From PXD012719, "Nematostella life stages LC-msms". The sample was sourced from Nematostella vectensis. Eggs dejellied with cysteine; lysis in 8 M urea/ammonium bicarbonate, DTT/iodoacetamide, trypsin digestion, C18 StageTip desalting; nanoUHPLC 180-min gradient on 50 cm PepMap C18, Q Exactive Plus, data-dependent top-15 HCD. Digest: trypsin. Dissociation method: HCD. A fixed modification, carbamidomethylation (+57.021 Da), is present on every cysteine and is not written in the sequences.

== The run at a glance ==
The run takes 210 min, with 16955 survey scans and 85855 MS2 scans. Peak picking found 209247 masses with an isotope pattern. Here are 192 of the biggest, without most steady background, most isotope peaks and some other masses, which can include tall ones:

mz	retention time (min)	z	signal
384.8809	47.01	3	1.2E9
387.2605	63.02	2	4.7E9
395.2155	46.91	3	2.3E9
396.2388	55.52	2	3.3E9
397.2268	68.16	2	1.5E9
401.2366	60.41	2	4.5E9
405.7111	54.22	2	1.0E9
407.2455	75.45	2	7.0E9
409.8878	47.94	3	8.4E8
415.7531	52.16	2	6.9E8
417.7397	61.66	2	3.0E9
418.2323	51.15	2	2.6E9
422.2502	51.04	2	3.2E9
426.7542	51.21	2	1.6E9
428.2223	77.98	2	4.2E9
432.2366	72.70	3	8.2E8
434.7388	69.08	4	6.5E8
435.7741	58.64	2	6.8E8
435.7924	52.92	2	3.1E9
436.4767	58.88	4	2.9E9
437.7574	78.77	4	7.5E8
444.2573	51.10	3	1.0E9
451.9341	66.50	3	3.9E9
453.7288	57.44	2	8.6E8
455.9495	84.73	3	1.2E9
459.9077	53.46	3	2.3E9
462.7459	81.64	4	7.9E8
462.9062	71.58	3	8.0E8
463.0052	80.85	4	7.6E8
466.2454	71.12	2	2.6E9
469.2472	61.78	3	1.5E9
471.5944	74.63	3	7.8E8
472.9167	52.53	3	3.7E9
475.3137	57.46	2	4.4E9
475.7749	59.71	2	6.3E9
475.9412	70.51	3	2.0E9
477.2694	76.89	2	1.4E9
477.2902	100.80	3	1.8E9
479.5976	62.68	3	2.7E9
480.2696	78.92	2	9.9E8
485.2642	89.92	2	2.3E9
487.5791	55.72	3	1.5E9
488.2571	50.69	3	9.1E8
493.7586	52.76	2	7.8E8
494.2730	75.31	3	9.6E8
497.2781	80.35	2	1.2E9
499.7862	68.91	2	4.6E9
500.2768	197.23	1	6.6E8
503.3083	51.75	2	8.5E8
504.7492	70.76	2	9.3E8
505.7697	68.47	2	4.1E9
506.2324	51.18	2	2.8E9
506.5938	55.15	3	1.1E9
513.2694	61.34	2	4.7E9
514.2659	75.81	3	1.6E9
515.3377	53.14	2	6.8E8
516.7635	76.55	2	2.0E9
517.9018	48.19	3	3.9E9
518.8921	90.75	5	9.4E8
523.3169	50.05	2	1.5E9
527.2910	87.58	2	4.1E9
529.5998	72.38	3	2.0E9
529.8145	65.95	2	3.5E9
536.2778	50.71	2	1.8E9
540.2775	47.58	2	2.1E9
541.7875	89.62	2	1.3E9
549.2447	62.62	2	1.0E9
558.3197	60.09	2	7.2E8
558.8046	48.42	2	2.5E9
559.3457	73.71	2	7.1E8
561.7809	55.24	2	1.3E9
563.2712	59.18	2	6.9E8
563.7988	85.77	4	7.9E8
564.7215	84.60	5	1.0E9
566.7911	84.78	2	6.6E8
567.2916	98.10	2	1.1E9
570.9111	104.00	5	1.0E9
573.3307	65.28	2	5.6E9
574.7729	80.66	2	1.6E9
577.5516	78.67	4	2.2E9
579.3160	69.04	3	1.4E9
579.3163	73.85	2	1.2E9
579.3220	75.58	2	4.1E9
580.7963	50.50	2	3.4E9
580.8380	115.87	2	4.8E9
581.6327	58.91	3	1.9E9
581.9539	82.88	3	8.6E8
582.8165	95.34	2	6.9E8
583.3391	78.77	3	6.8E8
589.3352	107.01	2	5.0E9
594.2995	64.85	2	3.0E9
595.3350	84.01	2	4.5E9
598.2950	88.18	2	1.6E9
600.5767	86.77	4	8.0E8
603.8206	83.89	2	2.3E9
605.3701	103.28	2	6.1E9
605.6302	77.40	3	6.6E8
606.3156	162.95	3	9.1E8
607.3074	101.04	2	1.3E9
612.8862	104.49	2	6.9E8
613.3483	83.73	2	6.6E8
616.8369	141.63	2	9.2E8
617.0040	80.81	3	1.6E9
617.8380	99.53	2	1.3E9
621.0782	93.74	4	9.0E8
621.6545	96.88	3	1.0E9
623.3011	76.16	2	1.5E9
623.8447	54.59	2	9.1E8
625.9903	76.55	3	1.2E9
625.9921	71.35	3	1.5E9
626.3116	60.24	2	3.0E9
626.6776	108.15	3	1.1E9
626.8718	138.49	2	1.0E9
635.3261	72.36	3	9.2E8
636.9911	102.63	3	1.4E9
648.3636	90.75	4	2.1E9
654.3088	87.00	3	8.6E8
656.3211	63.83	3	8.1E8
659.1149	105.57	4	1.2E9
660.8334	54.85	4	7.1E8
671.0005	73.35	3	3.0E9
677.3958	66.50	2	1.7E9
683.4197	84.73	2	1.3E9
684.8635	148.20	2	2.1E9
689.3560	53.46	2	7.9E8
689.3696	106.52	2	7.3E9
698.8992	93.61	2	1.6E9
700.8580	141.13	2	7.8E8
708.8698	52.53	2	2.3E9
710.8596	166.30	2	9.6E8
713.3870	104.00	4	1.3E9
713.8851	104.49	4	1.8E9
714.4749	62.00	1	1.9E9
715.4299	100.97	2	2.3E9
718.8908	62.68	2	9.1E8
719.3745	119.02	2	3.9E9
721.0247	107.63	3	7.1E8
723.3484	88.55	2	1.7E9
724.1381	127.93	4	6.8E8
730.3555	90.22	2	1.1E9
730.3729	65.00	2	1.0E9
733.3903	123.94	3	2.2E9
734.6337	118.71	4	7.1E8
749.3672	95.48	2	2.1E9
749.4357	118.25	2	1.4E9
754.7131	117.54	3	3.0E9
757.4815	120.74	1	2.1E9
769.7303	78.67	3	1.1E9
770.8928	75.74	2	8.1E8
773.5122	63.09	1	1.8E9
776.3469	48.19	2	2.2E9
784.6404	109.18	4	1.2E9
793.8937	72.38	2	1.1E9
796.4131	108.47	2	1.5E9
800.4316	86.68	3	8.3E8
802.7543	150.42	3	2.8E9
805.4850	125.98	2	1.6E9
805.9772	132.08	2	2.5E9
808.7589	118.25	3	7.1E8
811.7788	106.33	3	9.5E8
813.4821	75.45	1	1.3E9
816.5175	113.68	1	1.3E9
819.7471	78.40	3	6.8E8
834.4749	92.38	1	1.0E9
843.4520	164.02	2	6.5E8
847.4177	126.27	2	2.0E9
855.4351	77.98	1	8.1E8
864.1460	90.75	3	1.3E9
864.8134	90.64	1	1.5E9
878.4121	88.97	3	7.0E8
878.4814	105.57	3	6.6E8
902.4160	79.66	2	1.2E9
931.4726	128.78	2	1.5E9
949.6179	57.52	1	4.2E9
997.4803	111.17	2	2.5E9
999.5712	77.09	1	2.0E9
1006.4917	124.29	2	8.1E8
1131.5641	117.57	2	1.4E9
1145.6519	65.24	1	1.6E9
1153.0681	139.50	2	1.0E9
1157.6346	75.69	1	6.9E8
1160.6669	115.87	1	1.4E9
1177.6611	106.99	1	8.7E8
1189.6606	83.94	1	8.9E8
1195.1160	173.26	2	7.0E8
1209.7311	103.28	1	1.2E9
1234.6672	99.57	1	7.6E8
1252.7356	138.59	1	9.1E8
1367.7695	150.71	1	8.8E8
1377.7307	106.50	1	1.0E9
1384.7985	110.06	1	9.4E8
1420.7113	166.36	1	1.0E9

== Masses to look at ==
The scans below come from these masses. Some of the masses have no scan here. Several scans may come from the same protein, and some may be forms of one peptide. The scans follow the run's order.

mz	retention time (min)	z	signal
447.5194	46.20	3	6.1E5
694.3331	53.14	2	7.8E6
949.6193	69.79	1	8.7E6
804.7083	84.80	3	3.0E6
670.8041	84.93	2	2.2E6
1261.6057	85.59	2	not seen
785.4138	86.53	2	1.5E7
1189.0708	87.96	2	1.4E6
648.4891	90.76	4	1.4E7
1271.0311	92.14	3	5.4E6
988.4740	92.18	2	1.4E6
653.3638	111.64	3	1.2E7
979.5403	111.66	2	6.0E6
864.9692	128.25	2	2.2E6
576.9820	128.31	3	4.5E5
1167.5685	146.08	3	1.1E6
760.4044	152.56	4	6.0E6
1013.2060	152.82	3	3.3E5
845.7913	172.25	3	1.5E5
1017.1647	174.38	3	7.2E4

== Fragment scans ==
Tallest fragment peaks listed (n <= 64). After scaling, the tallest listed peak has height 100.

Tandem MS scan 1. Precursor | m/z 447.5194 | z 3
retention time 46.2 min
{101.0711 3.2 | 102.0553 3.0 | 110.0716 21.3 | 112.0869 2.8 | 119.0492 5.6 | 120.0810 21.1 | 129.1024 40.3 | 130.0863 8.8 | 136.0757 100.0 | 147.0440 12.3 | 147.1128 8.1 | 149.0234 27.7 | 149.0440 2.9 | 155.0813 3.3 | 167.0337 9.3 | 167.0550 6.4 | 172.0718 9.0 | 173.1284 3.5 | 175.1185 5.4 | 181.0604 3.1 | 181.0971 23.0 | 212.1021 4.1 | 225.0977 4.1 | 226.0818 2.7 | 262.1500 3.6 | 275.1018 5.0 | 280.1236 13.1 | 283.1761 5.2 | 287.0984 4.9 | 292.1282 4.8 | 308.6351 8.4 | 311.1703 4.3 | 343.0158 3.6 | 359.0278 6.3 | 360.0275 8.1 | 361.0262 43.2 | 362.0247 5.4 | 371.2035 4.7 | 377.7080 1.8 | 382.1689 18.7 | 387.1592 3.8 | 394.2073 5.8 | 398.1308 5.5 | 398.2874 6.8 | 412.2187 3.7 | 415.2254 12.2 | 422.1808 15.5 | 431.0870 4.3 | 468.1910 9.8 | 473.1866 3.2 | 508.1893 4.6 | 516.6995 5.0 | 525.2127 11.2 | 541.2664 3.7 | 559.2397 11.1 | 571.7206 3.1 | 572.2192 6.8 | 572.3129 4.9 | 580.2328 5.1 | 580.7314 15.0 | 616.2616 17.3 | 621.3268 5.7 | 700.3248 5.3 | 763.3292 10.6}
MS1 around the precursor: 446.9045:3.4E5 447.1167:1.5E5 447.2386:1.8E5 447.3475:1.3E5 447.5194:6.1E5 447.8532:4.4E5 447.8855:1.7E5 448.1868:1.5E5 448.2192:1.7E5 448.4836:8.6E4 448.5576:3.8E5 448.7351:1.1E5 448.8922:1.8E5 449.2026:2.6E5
Plausible peptides:
1) YQNGDFGHCSR (prob. 99%)
Protein: Casein kinase II subunit beta (NEMVEDRAFT_v1g245041, A7SG27)
Peak annotations: 175.1185 [y(1)+] | 262.1500 [y(2)+] | 422.1808 [y(3)+] | 559.2397 [y(4)+] | 280.1236 [y(4)++] | 616.2616 [y(5)+] | 308.6351 [y(5)++] | 763.3292 [y(6)+] | 382.1689 [y(6)++] | 468.1910 [y(8)++] | 525.2127 [y(9)++] | 292.1282 [b(2)+] | 516.6995 [y(9)-NH3++] | 580.2328 [y(10)-H2O++] | 580.7314 [y(10)-NH3++] | 275.1018 [b(2)-NH3+] | 172.0718 [internal-NG] | 287.0984 [internal-NGD] | 101.0711 [immonium Q] | 110.0716 [immonium H] | 112.0869 [immonium R-NH3] | 120.0810 [immonium F] | 136.0757 [immonium Y]

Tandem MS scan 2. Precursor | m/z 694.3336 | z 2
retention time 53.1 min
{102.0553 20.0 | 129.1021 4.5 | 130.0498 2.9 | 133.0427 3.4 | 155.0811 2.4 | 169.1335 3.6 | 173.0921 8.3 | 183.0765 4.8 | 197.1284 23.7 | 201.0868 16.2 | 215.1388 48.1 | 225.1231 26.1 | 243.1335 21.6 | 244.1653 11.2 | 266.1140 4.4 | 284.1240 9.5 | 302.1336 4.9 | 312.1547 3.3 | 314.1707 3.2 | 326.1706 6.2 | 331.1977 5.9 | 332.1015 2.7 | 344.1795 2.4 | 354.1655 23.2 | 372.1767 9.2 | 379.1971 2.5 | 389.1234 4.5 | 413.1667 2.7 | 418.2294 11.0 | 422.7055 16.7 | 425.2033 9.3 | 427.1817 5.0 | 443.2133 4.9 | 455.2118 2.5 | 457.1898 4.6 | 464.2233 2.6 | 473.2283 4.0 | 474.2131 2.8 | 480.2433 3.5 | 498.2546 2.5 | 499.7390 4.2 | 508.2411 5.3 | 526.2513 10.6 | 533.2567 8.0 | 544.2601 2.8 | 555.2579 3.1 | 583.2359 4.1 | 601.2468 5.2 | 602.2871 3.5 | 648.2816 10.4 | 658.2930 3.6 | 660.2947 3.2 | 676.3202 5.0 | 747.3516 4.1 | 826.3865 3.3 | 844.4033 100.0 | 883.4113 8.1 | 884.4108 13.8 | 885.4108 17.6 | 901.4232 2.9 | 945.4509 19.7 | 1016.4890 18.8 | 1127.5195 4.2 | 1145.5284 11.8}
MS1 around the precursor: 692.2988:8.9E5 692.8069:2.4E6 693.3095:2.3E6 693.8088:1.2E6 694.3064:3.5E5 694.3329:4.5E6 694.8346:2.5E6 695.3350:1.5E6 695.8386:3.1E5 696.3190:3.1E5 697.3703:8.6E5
Plausible peptides:
1) ELEATPVDDSSPK (prob. 99%)
Protein: Peptidyl-prolyl cis-trans isomerase D (NEMVEDRAFT_v1g103092, A7S3C4)
Peak annotations: 244.1653 [y(2)+] | 331.1977 [y(3)+] | 418.2294 [y(4)+] | 533.2567 [y(5)+] | 648.2816 [y(6)+] | 747.3516 [y(7)+] | 844.4033 [y(8)+] | 422.7055 [y(8)++] | 945.4509 [y(9)+] | 473.2283 [y(9)++] | 1016.4890 [y(10)+] | 1145.5284 [y(11)+] | 243.1335 [b(2)+] | 372.1767 [b(3)+] | 443.2133 [b(4)+] | 544.2601 [b(5)+] | 129.1021 [y(1)-H2O+] | 314.1707 [y(3)-NH3+] | 826.3865 [y(8)-H2O+] | 464.2233 [y(9)-H2O++] | 499.7390 [y(10)-H2O++] | 1127.5195 [y(11)-H2O+] | 225.1231 [b(2)-H2O+] | 354.1655 [b(3)-H2O+] | 425.2033 [b(4)-H2O+] | 526.2513 [b(5)-H2O+] | 102.0553 [a(1)+] | 215.1388 [a(2)+] | 344.1795 [a(3)+] | 155.0811 [internal-AT-H2O] | 169.1335 [internal-PV-CO] | 173.0921 [internal-AT] | 183.0765 [internal-EA-H2O] | 197.1284 [internal-PV] | 201.0868 [internal-EA] | 284.1240 [internal-EAT-H2O] | 302.1336 [internal-EAT] | 312.1547 [internal-PVD] | 427.1817 [internal-PVDD] | 601.2468 [internal-PVDDSS]

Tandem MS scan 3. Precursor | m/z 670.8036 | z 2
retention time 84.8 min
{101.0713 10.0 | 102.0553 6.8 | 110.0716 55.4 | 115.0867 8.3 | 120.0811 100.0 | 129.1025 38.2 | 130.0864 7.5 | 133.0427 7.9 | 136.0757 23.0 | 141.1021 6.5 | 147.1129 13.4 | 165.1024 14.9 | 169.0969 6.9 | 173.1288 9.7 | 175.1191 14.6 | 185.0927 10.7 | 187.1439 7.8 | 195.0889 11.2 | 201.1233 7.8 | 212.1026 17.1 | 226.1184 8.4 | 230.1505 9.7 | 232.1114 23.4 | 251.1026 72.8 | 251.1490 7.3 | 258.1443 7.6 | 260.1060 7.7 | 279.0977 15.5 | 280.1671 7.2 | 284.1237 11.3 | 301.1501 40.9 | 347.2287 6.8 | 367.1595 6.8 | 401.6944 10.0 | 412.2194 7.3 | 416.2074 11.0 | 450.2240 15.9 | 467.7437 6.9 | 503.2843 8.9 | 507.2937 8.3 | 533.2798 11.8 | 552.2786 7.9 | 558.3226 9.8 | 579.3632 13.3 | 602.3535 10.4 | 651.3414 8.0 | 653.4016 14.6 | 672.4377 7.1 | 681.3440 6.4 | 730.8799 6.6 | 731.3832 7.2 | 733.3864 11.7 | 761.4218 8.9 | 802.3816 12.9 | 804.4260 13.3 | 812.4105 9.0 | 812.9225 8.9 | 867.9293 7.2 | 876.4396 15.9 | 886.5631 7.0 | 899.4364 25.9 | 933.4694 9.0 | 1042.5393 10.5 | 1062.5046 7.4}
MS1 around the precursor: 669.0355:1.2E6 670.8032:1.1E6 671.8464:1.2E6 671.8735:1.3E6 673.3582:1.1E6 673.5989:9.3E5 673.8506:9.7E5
Plausible peptides:
1) DYEEAMVDLQK (prob. 99%)
Protein: Peptidyl-prolyl cis-trans isomerase D (NEMVEDRAFT_v1g103092, A7S3C4)
Peak annotations: 147.1129 [y(1)+] | 503.2843 [y(4)+] | 602.3535 [y(5)+] | 733.3864 [y(6)+] | 804.4260 [y(7)+] | 933.4694 [y(8)+] | 1062.5046 [y(9)+] | 279.0977 [b(2)+] | 129.1025 [y(1)-H2O+] | 130.0864 [y(1)-NH3+] | 258.1443 [y(2)-NH3+] | 251.1026 [a(2)+] | 101.0713 [immonium Q] | 102.0553 [immonium E] | 136.0757 [immonium Y]

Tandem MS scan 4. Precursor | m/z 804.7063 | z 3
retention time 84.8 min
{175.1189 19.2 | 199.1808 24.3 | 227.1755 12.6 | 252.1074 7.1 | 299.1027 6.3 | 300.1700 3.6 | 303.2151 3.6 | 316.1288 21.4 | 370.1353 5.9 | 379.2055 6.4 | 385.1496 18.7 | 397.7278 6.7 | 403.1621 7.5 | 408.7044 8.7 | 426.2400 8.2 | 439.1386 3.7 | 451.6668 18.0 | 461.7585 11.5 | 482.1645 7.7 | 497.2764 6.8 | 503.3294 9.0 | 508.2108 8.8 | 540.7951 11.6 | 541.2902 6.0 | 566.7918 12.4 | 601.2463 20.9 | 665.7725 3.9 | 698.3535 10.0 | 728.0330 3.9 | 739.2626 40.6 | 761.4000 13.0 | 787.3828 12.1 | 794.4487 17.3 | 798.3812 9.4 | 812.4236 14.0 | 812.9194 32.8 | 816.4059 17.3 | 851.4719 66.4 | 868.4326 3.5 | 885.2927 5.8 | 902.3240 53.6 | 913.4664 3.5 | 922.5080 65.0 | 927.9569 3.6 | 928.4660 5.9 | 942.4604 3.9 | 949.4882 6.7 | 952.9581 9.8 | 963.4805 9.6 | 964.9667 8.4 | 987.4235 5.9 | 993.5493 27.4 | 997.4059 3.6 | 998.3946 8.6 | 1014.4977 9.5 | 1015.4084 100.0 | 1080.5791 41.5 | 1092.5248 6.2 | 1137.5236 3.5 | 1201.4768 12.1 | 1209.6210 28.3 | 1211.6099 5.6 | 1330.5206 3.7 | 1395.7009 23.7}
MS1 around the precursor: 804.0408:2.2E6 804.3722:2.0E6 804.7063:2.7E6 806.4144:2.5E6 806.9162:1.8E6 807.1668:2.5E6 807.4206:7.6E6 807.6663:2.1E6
Plausible peptides: unknown

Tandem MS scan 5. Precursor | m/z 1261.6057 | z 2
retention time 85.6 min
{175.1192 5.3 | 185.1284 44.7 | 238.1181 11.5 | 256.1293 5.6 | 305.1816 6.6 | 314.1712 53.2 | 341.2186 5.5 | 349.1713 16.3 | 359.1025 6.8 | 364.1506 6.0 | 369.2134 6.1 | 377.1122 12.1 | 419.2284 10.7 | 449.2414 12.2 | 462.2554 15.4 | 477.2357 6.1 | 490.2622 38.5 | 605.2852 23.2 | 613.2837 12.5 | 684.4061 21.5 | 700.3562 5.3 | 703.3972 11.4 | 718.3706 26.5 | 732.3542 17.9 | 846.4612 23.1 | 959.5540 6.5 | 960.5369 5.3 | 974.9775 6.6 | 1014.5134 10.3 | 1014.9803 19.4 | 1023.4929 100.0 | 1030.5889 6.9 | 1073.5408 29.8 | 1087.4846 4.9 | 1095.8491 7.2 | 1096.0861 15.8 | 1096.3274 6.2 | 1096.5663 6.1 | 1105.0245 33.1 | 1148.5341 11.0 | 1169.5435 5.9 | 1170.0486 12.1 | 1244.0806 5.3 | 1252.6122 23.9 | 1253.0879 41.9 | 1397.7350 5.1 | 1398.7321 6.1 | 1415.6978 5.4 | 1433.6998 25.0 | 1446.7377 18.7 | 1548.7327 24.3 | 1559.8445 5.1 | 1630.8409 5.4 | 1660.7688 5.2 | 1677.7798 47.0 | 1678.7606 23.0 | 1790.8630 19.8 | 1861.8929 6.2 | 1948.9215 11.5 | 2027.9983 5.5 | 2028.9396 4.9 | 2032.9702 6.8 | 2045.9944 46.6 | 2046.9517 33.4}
Plausible peptides:
1) LAEYPSAIEDCNEALKLDANSAK (prob. 99%)
Protein: Peptidyl-prolyl cis-trans isomerase D (NEMVEDRAFT_v1g103092, A7S3C4)
Peak annotations: 305.1816 [y(3)+] | 419.2284 [y(4)+] | 490.2622 [y(5)+] | 605.2852 [y(6)+] | 718.3706 [y(7)+] | 846.4612 [y(8)+] | 959.5540 [y(9)+] | 1030.5889 [y(10)+] | 1433.6998 [y(13)+] | 1548.7327 [y(14)+] | 1677.7798 [y(15)+] | 1790.8630 [y(16)+] | 1861.8929 [y(17)+] | 1948.9215 [y(18)+] | 974.9775 [y(18)++] | 2045.9944 [y(19)+] | 1023.4929 [y(19)++] | 1105.0245 [y(20)++] | 1169.5435 [y(21)++] | 185.1284 [b(2)+] | 314.1712 [b(3)+] | 477.2357 [b(4)+] | 732.3542 [b(7)+] | 2032.9702 [b(18)+] | 700.3562 [y(7)-H2O+] | 1415.6978 [y(13)-H2O+] | 1660.7688 [y(15)-NH3+] | 2027.9983 [y(19)-H2O+] | 2028.9396 [y(19)-NH3+] | 1014.9803 [y(19)-NH3++] | 449.2414 [a(4)+] | 1252.6122 [prec-H2O++] | 1253.0879 [prec-NH3++] | 238.1181 [internal-PSA-H2O] | 256.1293 [internal-PSA] | 364.1506 [internal-AEY] | 369.2134 [internal-PSAI] | 613.2837 [internal-PSAIED] | 1170.0486 [y(21)++ M+1]

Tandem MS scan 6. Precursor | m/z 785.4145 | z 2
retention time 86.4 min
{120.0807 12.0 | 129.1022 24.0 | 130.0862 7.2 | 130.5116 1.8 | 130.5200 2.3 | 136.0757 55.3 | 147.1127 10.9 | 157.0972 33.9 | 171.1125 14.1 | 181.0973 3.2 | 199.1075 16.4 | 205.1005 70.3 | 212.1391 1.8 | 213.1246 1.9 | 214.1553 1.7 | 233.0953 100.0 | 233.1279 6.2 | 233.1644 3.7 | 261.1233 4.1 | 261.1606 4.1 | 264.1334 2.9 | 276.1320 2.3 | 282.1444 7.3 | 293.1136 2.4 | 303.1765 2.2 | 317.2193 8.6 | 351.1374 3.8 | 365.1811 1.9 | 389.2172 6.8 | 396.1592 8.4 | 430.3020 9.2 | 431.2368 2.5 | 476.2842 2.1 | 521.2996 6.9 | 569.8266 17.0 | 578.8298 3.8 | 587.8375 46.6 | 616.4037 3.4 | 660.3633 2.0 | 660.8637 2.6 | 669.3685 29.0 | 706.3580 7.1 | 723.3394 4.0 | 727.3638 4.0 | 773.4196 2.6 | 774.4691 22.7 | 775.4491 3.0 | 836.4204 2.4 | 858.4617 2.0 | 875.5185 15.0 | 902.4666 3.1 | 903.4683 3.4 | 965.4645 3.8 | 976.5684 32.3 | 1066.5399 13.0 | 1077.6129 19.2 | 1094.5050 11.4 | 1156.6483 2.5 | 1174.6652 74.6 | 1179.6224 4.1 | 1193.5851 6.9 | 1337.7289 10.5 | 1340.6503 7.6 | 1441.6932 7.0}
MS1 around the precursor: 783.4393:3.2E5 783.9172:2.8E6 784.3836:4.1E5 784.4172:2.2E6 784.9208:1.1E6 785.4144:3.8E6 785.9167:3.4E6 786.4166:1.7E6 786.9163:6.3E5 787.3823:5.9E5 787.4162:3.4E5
Plausible peptides:
1) TMYPTTTGTSVLGIK (prob. 99%)
Protein: Proteasome subunit beta (NEMVEDRAFT_v1g167347, A7S7D6)
Peak annotations: 147.1127 [y(1)+] | 317.2193 [y(3)+] | 430.3020 [y(4)+] | 616.4037 [y(6)+] | 774.4691 [y(8)+] | 875.5185 [y(9)+] | 976.5684 [y(10)+] | 1077.6129 [y(11)+] | 1174.6652 [y(12)+] | 587.8375 [y(12)++] | 1337.7289 [y(13)+] | 669.3685 [y(13)++] | 233.0953 [b(2)+] | 396.1592 [b(3)+] | 129.1022 [y(1)-H2O+] | 130.0862 [y(1)-NH3+] | 1156.6483 [y(12)-H2O+] | 578.8298 [y(12)-H2O++] | 660.3633 [y(13)-H2O++] | 205.1005 [a(2)+] | 171.1125 [internal-LG] | 181.0973 [internal-PT-H2O] | 199.1075 [internal-PT] | 233.1279 [internal-YP-CO] | 261.1233 [internal-YP] | 136.0757 [immonium Y] | 660.8637 [y(13)-H2O++ M+1]

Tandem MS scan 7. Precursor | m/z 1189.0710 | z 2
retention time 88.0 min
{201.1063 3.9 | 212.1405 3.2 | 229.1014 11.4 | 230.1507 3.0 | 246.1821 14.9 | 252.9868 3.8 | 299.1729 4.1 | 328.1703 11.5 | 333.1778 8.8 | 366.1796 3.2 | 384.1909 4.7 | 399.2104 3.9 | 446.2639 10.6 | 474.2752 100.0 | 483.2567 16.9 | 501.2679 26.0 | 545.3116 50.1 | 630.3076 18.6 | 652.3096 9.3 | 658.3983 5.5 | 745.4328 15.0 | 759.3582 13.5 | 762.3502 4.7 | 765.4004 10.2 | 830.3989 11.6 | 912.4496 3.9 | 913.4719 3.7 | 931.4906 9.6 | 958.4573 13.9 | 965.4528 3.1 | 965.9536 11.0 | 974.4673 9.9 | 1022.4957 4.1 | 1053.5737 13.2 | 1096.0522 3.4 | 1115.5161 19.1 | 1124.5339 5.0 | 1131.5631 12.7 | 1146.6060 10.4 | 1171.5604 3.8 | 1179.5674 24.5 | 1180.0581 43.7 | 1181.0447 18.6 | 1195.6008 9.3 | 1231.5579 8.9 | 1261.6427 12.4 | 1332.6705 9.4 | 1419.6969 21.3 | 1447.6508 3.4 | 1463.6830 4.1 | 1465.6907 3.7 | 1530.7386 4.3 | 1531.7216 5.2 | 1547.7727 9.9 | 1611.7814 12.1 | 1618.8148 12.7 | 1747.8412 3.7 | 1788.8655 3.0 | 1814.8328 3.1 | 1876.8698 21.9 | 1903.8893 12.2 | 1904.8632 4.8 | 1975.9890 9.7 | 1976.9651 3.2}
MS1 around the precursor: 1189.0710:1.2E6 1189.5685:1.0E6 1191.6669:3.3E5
Plausible peptides:
1) DGTKVEEAQSADTNWSIAPMVK (prob. 99%)
Protein: Proteasome subunit beta (NEMVEDRAFT_v1g167347, A7S7D6)
Peak annotations: 246.1821 [y(2)+] | 474.2752 [y(4)+] | 545.3116 [y(5)+] | 658.3983 [y(6)+] | 745.4328 [y(7)+] | 931.4906 [y(8)+] | 1146.6060 [y(10)+] | 1261.6427 [y(11)+] | 1332.6705 [y(12)+] | 1419.6969 [y(13)+] | 1547.7727 [y(14)+] | 1618.8148 [y(15)+] | 1747.8412 [y(16)+] | 1876.8698 [y(17)+] | 1975.9890 [y(18)+] | 1131.5631 [y(21)++] | 501.2679 [b(5)+] | 630.3076 [b(6)+] | 759.3582 [b(7)+] | 830.3989 [b(8)+] | 958.4573 [b(9)+] | 1231.5579 [b(12)+] | 1903.8893 [b(18)+] | 1530.7386 [y(14)-NH3+] | 384.1909 [b(4)-H2O+] | 483.2567 [b(5)-H2O+] | 1814.8328 [b(17)-H2O+] | 1180.0581 [prec-H2O++] | 201.1063 [internal-PM-CO] | 212.1405 [internal-TK-H2O] | 229.1014 [internal-PM] | 230.1507 [internal-TK] | 328.1703 [internal-PMV] | 399.2104 [internal-APMV]

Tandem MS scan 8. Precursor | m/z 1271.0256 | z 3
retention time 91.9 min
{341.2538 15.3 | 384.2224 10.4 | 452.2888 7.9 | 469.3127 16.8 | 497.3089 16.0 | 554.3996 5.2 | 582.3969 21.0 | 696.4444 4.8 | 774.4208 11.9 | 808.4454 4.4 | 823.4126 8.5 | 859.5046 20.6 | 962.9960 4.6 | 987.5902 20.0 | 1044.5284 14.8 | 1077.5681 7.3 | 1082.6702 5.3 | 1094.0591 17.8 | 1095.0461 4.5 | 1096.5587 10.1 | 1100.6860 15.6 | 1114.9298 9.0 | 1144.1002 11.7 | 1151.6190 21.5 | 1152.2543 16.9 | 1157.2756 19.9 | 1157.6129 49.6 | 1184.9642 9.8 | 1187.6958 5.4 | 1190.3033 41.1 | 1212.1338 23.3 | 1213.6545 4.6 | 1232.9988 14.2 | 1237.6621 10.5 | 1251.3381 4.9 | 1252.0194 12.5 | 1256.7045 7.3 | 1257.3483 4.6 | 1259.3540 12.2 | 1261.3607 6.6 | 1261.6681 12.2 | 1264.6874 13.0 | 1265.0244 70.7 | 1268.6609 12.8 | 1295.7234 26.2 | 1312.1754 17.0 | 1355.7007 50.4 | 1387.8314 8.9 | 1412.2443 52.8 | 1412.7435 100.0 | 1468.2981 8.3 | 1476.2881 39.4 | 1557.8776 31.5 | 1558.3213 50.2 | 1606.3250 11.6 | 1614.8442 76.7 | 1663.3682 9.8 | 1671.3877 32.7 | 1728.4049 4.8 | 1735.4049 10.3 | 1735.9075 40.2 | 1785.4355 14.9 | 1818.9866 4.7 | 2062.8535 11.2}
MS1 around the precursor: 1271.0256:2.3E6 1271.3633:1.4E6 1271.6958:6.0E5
Plausible peptides: unassigned

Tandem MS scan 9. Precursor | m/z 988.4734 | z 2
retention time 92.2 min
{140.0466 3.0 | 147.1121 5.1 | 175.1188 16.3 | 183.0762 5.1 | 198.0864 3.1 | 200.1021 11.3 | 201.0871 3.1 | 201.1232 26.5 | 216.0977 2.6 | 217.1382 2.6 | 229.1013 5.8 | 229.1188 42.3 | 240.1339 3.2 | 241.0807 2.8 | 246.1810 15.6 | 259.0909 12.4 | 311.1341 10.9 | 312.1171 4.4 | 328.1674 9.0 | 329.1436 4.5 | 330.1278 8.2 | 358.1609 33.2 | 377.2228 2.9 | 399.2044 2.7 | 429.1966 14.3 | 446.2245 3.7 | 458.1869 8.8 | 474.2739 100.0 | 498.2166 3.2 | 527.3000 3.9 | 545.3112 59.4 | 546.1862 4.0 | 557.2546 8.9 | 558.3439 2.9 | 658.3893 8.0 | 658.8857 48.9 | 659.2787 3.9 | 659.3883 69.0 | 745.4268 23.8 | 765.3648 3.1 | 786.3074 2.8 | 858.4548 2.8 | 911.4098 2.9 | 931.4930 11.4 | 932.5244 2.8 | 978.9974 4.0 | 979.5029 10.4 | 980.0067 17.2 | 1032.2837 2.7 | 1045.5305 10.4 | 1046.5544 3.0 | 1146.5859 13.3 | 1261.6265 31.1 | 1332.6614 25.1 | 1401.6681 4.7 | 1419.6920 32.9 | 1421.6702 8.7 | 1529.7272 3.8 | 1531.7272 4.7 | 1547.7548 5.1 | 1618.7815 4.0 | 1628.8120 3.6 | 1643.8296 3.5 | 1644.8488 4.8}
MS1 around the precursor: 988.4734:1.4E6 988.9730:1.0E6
Relative to scan 7, this peptide measures about 401.20 Da lighter. Shared peaks include that scan's y(7)+, y(8)+, y(10)+, y(11)+, y(12)+, y(13)+, y(14)+ and y(15)+. Moved by the same mass: scan 7's b(6)+ to 229.1188 (b(2)+ here), b(7)+ to 358.1609 (b(3)+ here), b(8)+ to 429.1966 (b(4)+ here), b(9)+ to 557.2546 (b(5)+ here).
Plausible peptides:
1) VEEAQSADTNWSIAPMVK (prob. 99%)
Protein: Proteasome subunit beta (NEMVEDRAFT_v1g167347, A7S7D6)
Peak annotations: 147.1121 [y(1)+] | 246.1810 [y(2)+] | 377.2228 [y(3)+] | 474.2739 [y(4)+] | 545.3112 [y(5)+] | 658.3893 [y(6)+] | 745.4268 [y(7)+] | 931.4930 [y(8)+] | 1045.5305 [y(9)+] | 1146.5859 [y(10)+] | 1261.6265 [y(11)+] | 1332.6614 [y(12)+] | 1419.6920 [y(13)+] | 1547.7548 [y(14)+] | 1618.7815 [y(15)+] | 229.1188 [b(2)+] | 358.1609 [b(3)+] | 429.1966 [b(4)+] | 557.2546 [b(5)+] | 1401.6681 [y(13)-H2O+] | 1529.7272 [y(14)-H2O+] | 765.3648 [y(14)-H2O++] | 201.1232 [a(2)+] | 183.0762 [internal-EA-H2O] | 198.0864 [internal-QS-H2O] | 200.1021 [internal-AQ] | 201.0871 [internal-EA] | 216.0977 [internal-QS] | 229.1013 [internal-PM] | 241.0807 [internal-EE-H2O] | 259.0909 [internal-EE] | 311.1341 [internal-EAQ-H2O] | 312.1171 [internal-EEA-H2O] | 328.1674 [internal-PMV] | 329.1436 [internal-EAQ] | 330.1278 [internal-EEA] | 399.2044 [internal-APMV] | 458.1869 [internal-EEAQ]

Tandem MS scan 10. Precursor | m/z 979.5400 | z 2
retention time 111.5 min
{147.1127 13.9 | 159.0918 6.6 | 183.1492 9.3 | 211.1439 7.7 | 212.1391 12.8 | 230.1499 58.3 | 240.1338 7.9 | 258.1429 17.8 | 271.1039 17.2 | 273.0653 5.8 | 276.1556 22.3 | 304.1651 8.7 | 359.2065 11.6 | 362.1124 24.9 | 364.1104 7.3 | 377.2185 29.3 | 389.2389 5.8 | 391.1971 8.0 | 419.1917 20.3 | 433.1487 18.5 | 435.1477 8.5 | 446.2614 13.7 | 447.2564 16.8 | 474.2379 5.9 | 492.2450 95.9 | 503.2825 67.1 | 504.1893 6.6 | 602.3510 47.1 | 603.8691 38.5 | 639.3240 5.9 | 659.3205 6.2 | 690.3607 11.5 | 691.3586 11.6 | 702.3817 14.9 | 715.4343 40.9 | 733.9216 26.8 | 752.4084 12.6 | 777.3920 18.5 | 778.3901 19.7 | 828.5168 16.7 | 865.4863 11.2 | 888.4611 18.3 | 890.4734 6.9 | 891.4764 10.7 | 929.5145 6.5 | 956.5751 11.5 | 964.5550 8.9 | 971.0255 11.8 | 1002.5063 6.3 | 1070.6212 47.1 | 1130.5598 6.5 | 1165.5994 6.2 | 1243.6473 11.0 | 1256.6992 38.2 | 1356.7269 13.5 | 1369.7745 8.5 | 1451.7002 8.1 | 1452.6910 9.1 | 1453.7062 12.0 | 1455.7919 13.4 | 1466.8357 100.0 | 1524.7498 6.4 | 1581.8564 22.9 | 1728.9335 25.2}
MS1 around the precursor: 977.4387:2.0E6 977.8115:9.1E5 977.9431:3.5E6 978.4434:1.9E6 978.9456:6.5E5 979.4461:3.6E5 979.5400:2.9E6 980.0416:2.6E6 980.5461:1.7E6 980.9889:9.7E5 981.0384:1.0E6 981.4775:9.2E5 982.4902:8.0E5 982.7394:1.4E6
Plausible peptides:
1) TKFDPLWNQIIVGGIEK (prob. 99%)
Protein: Proteasome subunit beta (NEMVEDRAFT_v1g167347, A7S7D6)
Peak annotations: 147.1127 [y(1)+] | 276.1556 [y(2)+] | 389.2389 [y(3)+] | 446.2614 [y(4)+] | 503.2825 [y(5)+] | 602.3510 [y(6)+] | 715.4343 [y(7)+] | 828.5168 [y(8)+] | 956.5751 [y(9)+] | 1070.6212 [y(10)+] | 1256.6992 [y(11)+] | 1369.7745 [y(12)+] | 1466.8357 [y(13)+] | 733.9216 [y(13)++] | 1581.8564 [y(14)+] | 1728.9335 [y(15)+] | 230.1499 [b(2)+] | 377.2185 [b(3)+] | 492.2450 [b(4)+] | 702.3817 [b(6)+] | 888.4611 [b(7)+] | 1002.5063 [b(8)+] | 1130.5598 [b(9)+] | 1243.6473 [b(10)+] | 1356.7269 [b(11)+] | 1455.7919 [b(12)+] | 258.1429 [y(2)-H2O+] | 212.1391 [b(2)-H2O+] | 359.2065 [b(3)-H2O+] | 474.2379 [b(4)-H2O+] | 971.0255 [prec-NH3++] | 183.1492 [internal-PL-CO] | 211.1439 [internal-PL] | 391.1971 [internal-KFD] | 639.3240 [internal-PLWNQ] | 752.4084 [internal-PLWNQI] | 159.0918 [immonium W]

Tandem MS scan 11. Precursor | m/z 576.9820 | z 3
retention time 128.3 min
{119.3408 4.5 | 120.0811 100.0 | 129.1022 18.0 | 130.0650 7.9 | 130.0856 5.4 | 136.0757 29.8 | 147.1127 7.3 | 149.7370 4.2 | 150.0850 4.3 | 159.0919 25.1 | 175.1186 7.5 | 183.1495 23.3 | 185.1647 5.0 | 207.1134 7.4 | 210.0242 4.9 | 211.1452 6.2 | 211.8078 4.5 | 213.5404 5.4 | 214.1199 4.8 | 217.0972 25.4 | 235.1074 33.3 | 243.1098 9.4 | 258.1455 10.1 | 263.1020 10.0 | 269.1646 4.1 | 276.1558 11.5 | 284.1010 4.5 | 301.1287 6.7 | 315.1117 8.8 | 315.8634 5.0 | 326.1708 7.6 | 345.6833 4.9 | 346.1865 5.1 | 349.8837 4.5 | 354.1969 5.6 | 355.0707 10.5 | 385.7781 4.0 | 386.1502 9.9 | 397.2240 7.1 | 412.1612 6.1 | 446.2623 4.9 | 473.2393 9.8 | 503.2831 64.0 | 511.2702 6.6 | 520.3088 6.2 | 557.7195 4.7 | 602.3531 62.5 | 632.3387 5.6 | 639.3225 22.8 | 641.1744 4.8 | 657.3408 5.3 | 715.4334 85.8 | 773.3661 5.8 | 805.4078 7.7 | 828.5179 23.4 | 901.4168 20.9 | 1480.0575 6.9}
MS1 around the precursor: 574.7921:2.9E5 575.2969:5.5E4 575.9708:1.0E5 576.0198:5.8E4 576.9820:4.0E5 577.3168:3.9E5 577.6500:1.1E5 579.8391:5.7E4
Relative to scan 10, the neutral mass is about 229.14 Da lighter. Recurring here: that scan's y(1)+, y(2)+, y(4)+, y(5)+, y(6)+, y(7)+ and y(8)+. Shifted by that mass: scan 10's b(4)+ to 263.1020 (b(2)+ here), b(6)+ to 473.2393 (b(4)+ here), b(8)+ to 773.3661 (b(6)+ here), b(9)+ to 901.4168 (b(7)+ here).
Plausible peptides:
1) FDPLWNQIIVGGIEK (prob. 99%)
Protein: Proteasome subunit beta (NEMVEDRAFT_v1g167347, A7S7D6)
Peak annotations: 147.1127 [y(1)+] | 276.1558 [y(2)+] | 446.2623 [y(4)+] | 503.2831 [y(5)+] | 602.3531 [y(6)+] | 715.4334 [y(7)+] | 828.5179 [y(8)+] | 263.1020 [b(2)+] | 473.2393 [b(4)+] | 773.3661 [b(6)+] | 901.4168 [b(7)+] | 129.1022 [y(1)-H2O+] | 130.0856 [y(1)-NH3+] | 258.1455 [y(2)-H2O+] | 235.1074 [a(2)+] | 183.1495 [internal-PL-CO] | 211.1452 [internal-PL] | 214.1199 [internal-VGG] | 243.1098 [internal-NQ] | 301.1287 [internal-WN] | 326.1708 [internal-DPL] | 397.2240 [internal-PLW] | 511.2702 [internal-PLWN] | 639.3225 [internal-PLWNQ] | 120.0811 [immonium F] | 159.0919 [immonium W]

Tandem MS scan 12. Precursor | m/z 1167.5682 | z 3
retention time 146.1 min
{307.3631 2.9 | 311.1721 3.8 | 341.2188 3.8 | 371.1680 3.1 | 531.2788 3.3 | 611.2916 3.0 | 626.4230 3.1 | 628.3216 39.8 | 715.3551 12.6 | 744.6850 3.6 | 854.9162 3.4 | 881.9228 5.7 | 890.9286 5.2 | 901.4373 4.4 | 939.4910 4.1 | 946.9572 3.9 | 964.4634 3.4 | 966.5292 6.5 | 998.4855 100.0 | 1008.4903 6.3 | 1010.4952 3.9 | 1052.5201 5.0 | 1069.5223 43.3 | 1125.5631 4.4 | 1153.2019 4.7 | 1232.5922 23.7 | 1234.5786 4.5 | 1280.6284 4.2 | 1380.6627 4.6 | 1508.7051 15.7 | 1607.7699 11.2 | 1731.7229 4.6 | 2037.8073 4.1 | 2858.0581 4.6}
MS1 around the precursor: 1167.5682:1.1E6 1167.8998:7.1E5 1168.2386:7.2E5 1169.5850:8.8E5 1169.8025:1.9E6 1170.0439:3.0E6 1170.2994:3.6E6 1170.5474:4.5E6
Plausible peptides:
1) GPALDDELKENPN(+0.98)VTWIVEFYAPWSPPCVR (prob. 45%)
2) GPALDDELKEN(+0.98)PNVTWIVEFYAPWSPPCVR (prob. 30%)
3) GPALDDELKENPNVTWIVEFYAPWSPPCVR selected as M+1 (prob. 10%)
Deamidation and a 13C precursor both add about 1 Da.
Protein: Thioredoxin domain-containing protein (NEMVEDRAFT_v1g236721, A7RXF6)
Peak annotations, taking the likeliest candidate: 531.2788 [y(4)+] | 628.3216 [y(5)+] | 715.3551 [y(6)+] | 901.4373 [y(7)+] | 998.4855 [y(8)+] | 1069.5223 [y(9)+] | 1232.5922 [y(10)+] | 1508.7051 [y(12)+] | 1607.7699 [y(13)+] | 939.4910 [b(9)+] | 890.9286 [b(16)++] | 611.2916 [y(5)-NH3+] | 881.9228 [b(16)-H2O++] | 1052.5201 [b(19)-H2O++]

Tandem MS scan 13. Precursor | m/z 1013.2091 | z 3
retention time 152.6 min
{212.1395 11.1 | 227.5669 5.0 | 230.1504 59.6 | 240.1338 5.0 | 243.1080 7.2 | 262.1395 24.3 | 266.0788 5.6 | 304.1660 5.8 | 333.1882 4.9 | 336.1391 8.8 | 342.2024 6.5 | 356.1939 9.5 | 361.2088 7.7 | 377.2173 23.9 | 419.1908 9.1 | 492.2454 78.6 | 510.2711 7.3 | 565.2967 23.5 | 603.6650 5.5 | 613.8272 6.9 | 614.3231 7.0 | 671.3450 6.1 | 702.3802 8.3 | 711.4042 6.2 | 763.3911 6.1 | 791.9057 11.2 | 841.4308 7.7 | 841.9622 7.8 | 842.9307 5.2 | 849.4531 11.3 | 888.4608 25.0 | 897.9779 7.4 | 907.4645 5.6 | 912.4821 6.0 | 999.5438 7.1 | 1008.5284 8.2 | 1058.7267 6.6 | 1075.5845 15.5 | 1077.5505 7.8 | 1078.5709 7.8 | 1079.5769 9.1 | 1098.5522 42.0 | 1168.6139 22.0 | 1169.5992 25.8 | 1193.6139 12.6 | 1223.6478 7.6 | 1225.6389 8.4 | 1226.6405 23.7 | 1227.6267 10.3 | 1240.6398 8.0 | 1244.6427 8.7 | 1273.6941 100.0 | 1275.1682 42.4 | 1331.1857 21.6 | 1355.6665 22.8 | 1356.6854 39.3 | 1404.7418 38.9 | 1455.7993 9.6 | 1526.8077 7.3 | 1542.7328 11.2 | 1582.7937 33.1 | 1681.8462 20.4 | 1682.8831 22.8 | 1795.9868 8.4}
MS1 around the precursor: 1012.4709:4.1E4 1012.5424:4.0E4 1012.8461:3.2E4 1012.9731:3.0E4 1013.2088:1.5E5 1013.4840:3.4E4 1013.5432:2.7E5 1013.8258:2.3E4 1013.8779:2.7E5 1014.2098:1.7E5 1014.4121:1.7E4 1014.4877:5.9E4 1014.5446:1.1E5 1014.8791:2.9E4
Compared with scan 10, the neutral mass is about 1079.54 Da heavier. The peaks in common include scan 10's b(2)+, b(3)+, b(4)+, b(6)+, b(7)+ and b(12)+. Shifted by that mass, divided by the ion's charge: that scan's y(1)+ to 1226.6405 (y(11)+ here), y(2)+ to 1355.6665 (y(12)+ here), y(5)+ to 1582.7937 (y(15)+ here), y(13)++ to 1273.6941 (y(23)++ here).
Plausible peptides:
1) TKFDPLWNQIIVGGIEKGESFLGFVDK (prob. 99%)
Protein: Proteasome subunit beta (NEMVEDRAFT_v1g167347, A7S7D6)
Peak annotations: 262.1395 [y(2)+] | 361.2088 [y(3)+] | 565.2967 [y(5)+] | 912.4821 [y(8)+] | 1098.5522 [y(10)+] | 1226.6405 [y(11)+] | 613.8272 [y(11)++] | 1355.6665 [y(12)+] | 763.3911 [y(14)++] | 1582.7937 [y(15)+] | 791.9057 [y(15)++] | 1681.8462 [y(16)+] | 841.4308 [y(16)++] | 897.9779 [y(17)++] | 1075.5845 [y(20)++] | 1168.6139 [y(21)++] | 1273.6941 [y(23)++] | 1331.1857 [y(24)++] | 1404.7418 [y(25)++] | 230.1504 [b(2)+] | 377.2173 [b(3)+] | 492.2454 [b(4)+] | 702.3802 [b(6)+] | 888.4608 [b(7)+] | 1455.7993 [b(12)+] | 841.9622 [b(15)++] | 212.1395 [b(2)-H2O+] | 1225.6389 [b(10)-H2O+] | 243.1080 [internal-NQ] | 304.1660 [internal-GFV] | 356.1939 [internal-NQI] | 419.1908 [internal-GFVD] | 614.3231 [y(11)++ M+1]

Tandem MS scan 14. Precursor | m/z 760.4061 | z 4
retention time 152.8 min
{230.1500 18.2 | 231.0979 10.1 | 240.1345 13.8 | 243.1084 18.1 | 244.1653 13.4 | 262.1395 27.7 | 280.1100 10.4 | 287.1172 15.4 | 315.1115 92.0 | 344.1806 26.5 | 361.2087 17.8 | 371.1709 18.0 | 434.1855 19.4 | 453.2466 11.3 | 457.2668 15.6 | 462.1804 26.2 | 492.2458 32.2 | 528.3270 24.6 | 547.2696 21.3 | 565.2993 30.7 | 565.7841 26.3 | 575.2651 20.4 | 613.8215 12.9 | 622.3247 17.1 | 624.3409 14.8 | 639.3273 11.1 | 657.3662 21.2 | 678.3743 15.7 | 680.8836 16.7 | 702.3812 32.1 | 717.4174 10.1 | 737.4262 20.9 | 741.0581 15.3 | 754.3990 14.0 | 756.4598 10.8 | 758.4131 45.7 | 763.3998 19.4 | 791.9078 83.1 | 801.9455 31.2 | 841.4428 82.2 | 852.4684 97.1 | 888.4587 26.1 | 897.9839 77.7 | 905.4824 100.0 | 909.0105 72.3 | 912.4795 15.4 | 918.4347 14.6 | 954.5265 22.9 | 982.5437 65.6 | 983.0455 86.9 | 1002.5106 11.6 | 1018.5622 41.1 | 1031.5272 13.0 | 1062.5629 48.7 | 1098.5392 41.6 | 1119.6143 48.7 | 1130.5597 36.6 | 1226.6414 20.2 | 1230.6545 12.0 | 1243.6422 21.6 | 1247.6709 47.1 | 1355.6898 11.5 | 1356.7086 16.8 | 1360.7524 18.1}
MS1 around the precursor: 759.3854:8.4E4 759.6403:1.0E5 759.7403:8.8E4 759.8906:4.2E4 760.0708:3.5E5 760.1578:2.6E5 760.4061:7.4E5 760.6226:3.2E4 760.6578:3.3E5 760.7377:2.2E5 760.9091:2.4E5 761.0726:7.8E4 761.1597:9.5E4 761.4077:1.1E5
Plausible peptides:
1) TKFDPLWNQIIVGGIEKGESFLGFVDK selected as M+1 (prob. 99%)
Protein: Proteasome subunit beta (NEMVEDRAFT_v1g167347, A7S7D6)
Peak annotations: 262.1395 [y(2)+] | 361.2087 [y(3)+] | 565.2993 [y(5)+] | 678.3743 [y(6)+] | 912.4795 [y(8)+] | 1098.5392 [y(10)+] | 1226.6414 [y(11)+] | 613.8215 [y(11)++] | 1355.6898 [y(12)+] | 763.3998 [y(14)++] | 791.9078 [y(15)++] | 841.4428 [y(16)++] | 897.9839 [y(17)++] | 954.5265 [y(18)++] | 1018.5622 [y(19)++] | 230.1500 [b(2)+] | 492.2458 [b(4)+] | 702.3812 [b(6)+] | 888.4587 [b(7)+] | 1002.5106 [b(8)+] | 1130.5597 [b(9)+] | 565.7841 [b(9)++] | 1243.6422 [b(10)+] | 622.3247 [b(10)++] | 344.1806 [y(3)-NH3+] | 754.3990 [y(14)-H2O++] | 243.1084 [internal-NQ] | 639.3273 [internal-PLWNQ]

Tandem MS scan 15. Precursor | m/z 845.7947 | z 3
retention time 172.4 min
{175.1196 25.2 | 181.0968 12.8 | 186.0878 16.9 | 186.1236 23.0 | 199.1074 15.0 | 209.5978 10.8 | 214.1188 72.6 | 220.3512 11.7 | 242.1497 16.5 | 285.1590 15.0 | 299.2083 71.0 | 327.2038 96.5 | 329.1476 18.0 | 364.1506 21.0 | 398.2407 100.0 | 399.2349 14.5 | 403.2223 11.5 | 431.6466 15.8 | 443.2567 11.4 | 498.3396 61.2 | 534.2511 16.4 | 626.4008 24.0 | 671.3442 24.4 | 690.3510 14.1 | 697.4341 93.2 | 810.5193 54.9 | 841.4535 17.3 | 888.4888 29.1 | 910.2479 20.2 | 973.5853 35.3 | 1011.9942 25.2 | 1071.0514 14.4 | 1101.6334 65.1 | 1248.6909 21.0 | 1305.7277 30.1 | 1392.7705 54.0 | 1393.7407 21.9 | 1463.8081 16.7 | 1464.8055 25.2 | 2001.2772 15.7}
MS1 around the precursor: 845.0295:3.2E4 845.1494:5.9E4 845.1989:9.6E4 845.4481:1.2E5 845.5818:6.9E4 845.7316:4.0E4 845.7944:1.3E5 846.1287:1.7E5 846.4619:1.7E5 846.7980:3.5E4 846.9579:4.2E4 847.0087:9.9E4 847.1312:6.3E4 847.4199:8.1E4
Plausible peptides:
1) (+43.01)-IGIAYEAPTLASGFGAYLAQPLLR (prob. 90%)
Protein: Proteasome subunit beta (NEMVEDRAFT_v1g167347, A7S7D6)
Peak annotations: 175.1196 [y(1)+] | 498.3396 [y(4)+] | 626.4008 [y(5)+] | 697.4341 [y(6)+] | 810.5193 [y(7)+] | 973.5853 [y(8)+] | 1101.6334 [y(10)+] | 1305.7277 [y(12)+] | 1392.7705 [y(13)+] | 1463.8081 [y(14)+] | 214.1188 [b(2)+] | 327.2038 [b(3)+] | 398.2407 [b(4)+] | 690.3510 [b(6)+] | 186.1236 [a(2)+] | 299.2083 [a(3)+] | 181.0968 [internal-PT-H2O] | 199.1074 [internal-PT] | 242.1497 [internal-GIA] | 364.1506 [internal-AYE] | 1464.8055 [y(14)+ M+1]

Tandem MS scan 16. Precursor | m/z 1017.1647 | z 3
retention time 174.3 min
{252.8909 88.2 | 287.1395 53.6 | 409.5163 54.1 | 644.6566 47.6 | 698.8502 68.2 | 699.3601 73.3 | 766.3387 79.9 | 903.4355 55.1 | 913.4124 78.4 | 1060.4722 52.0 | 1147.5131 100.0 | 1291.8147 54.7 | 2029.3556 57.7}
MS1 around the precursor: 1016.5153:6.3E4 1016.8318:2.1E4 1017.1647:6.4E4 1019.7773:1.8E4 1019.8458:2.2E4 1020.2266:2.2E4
Plausible peptides:
1) TVFVNNLDPEITAEMLLSFFSSCGDIK selected as M+2 (prob. 55%)
2) something unlisted (prob. 45%)
Protein: RRM domain-containing protein (NEMVEDRAFT_v1g203470, A7RX62), if the peptide is right
Peak annotations: 766.3387 [y(7)+] | 913.4124 [y(8)+] | 1060.4722 [y(9)+] | 1147.5131 [y(10)+] | 903.4355 [y(16)++]

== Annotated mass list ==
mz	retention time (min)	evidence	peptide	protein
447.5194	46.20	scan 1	YQNGDFGHCSR	Casein kinase II subunit beta (A7SG27)
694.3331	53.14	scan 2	ELEATPVDDSSPK	Peptidyl-prolyl cis-trans isomerase D (A7S3C4)
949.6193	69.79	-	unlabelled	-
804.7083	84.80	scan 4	unlabelled	-
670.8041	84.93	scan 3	DYEEAMVDLQK	Peptidyl-prolyl cis-trans isomerase D (A7S3C4)
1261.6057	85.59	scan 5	LAEYPSAIEDCNEALKLDANSAK	Peptidyl-prolyl cis-trans isomerase D (A7S3C4)
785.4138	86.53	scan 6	TMYPTTTGTSVLGIK	Proteasome subunit beta (A7S7D6)
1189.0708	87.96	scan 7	DGTKVEEAQSADTNWSIAPMVK	Proteasome subunit beta (A7S7D6)
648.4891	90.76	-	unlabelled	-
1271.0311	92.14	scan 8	unlabelled	-
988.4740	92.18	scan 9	VEEAQSADTNWSIAPMVK	Proteasome subunit beta (A7S7D6)
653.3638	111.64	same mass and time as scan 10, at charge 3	TKFDPLWNQIIVGGIEK	Proteasome subunit beta (A7S7D6)
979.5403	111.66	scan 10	TKFDPLWNQIIVGGIEK	Proteasome subunit beta (A7S7D6)
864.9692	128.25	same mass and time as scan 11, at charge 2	FDPLWNQIIVGGIEK	Proteasome subunit beta (A7S7D6)
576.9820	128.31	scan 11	FDPLWNQIIVGGIEK	Proteasome subunit beta (A7S7D6)
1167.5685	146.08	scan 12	GPALDDELKENPN(+0.98)VTWIVEFYAPWSPPCVR (uncertain)	Thioredoxin domain-containing protein (A7RXF6)
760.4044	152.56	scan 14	TKFDPLWNQIIVGGIEKGESFLGFVDK selected as M+1	Proteasome subunit beta (A7S7D6)
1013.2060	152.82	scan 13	TKFDPLWNQIIVGGIEKGESFLGFVDK	Proteasome subunit beta (A7S7D6)
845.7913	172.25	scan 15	(+43.01)-IGIAYEAPTLASGFGAYLAQPLLR	Proteasome subunit beta (A7S7D6)
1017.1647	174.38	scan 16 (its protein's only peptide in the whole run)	TVFVNNLDPEITAEMLLSFFSSCGDIK selected as M+2 (uncertain)	RRM domain-containing protein (A7RX62), if the peptide is right (rests on one peptide)

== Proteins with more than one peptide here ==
- Scans 2, 3 and 5: 3 peptides of Peptidyl-prolyl cis-trans isomerase D (NEMVEDRAFT_v1g103092, A7S3C4). These scans cover residues 161-173, 286-308 and 322-332 of its 370 residues.
- Scans 6, 7, 9, 10, 11, 13, 14 and 15: 7 peptides of Proteasome subunit beta (NEMVEDRAFT_v1g167347, A7S7D6). These scans cover residues 44-58, 144-194 and 238-259 of its 262 residues.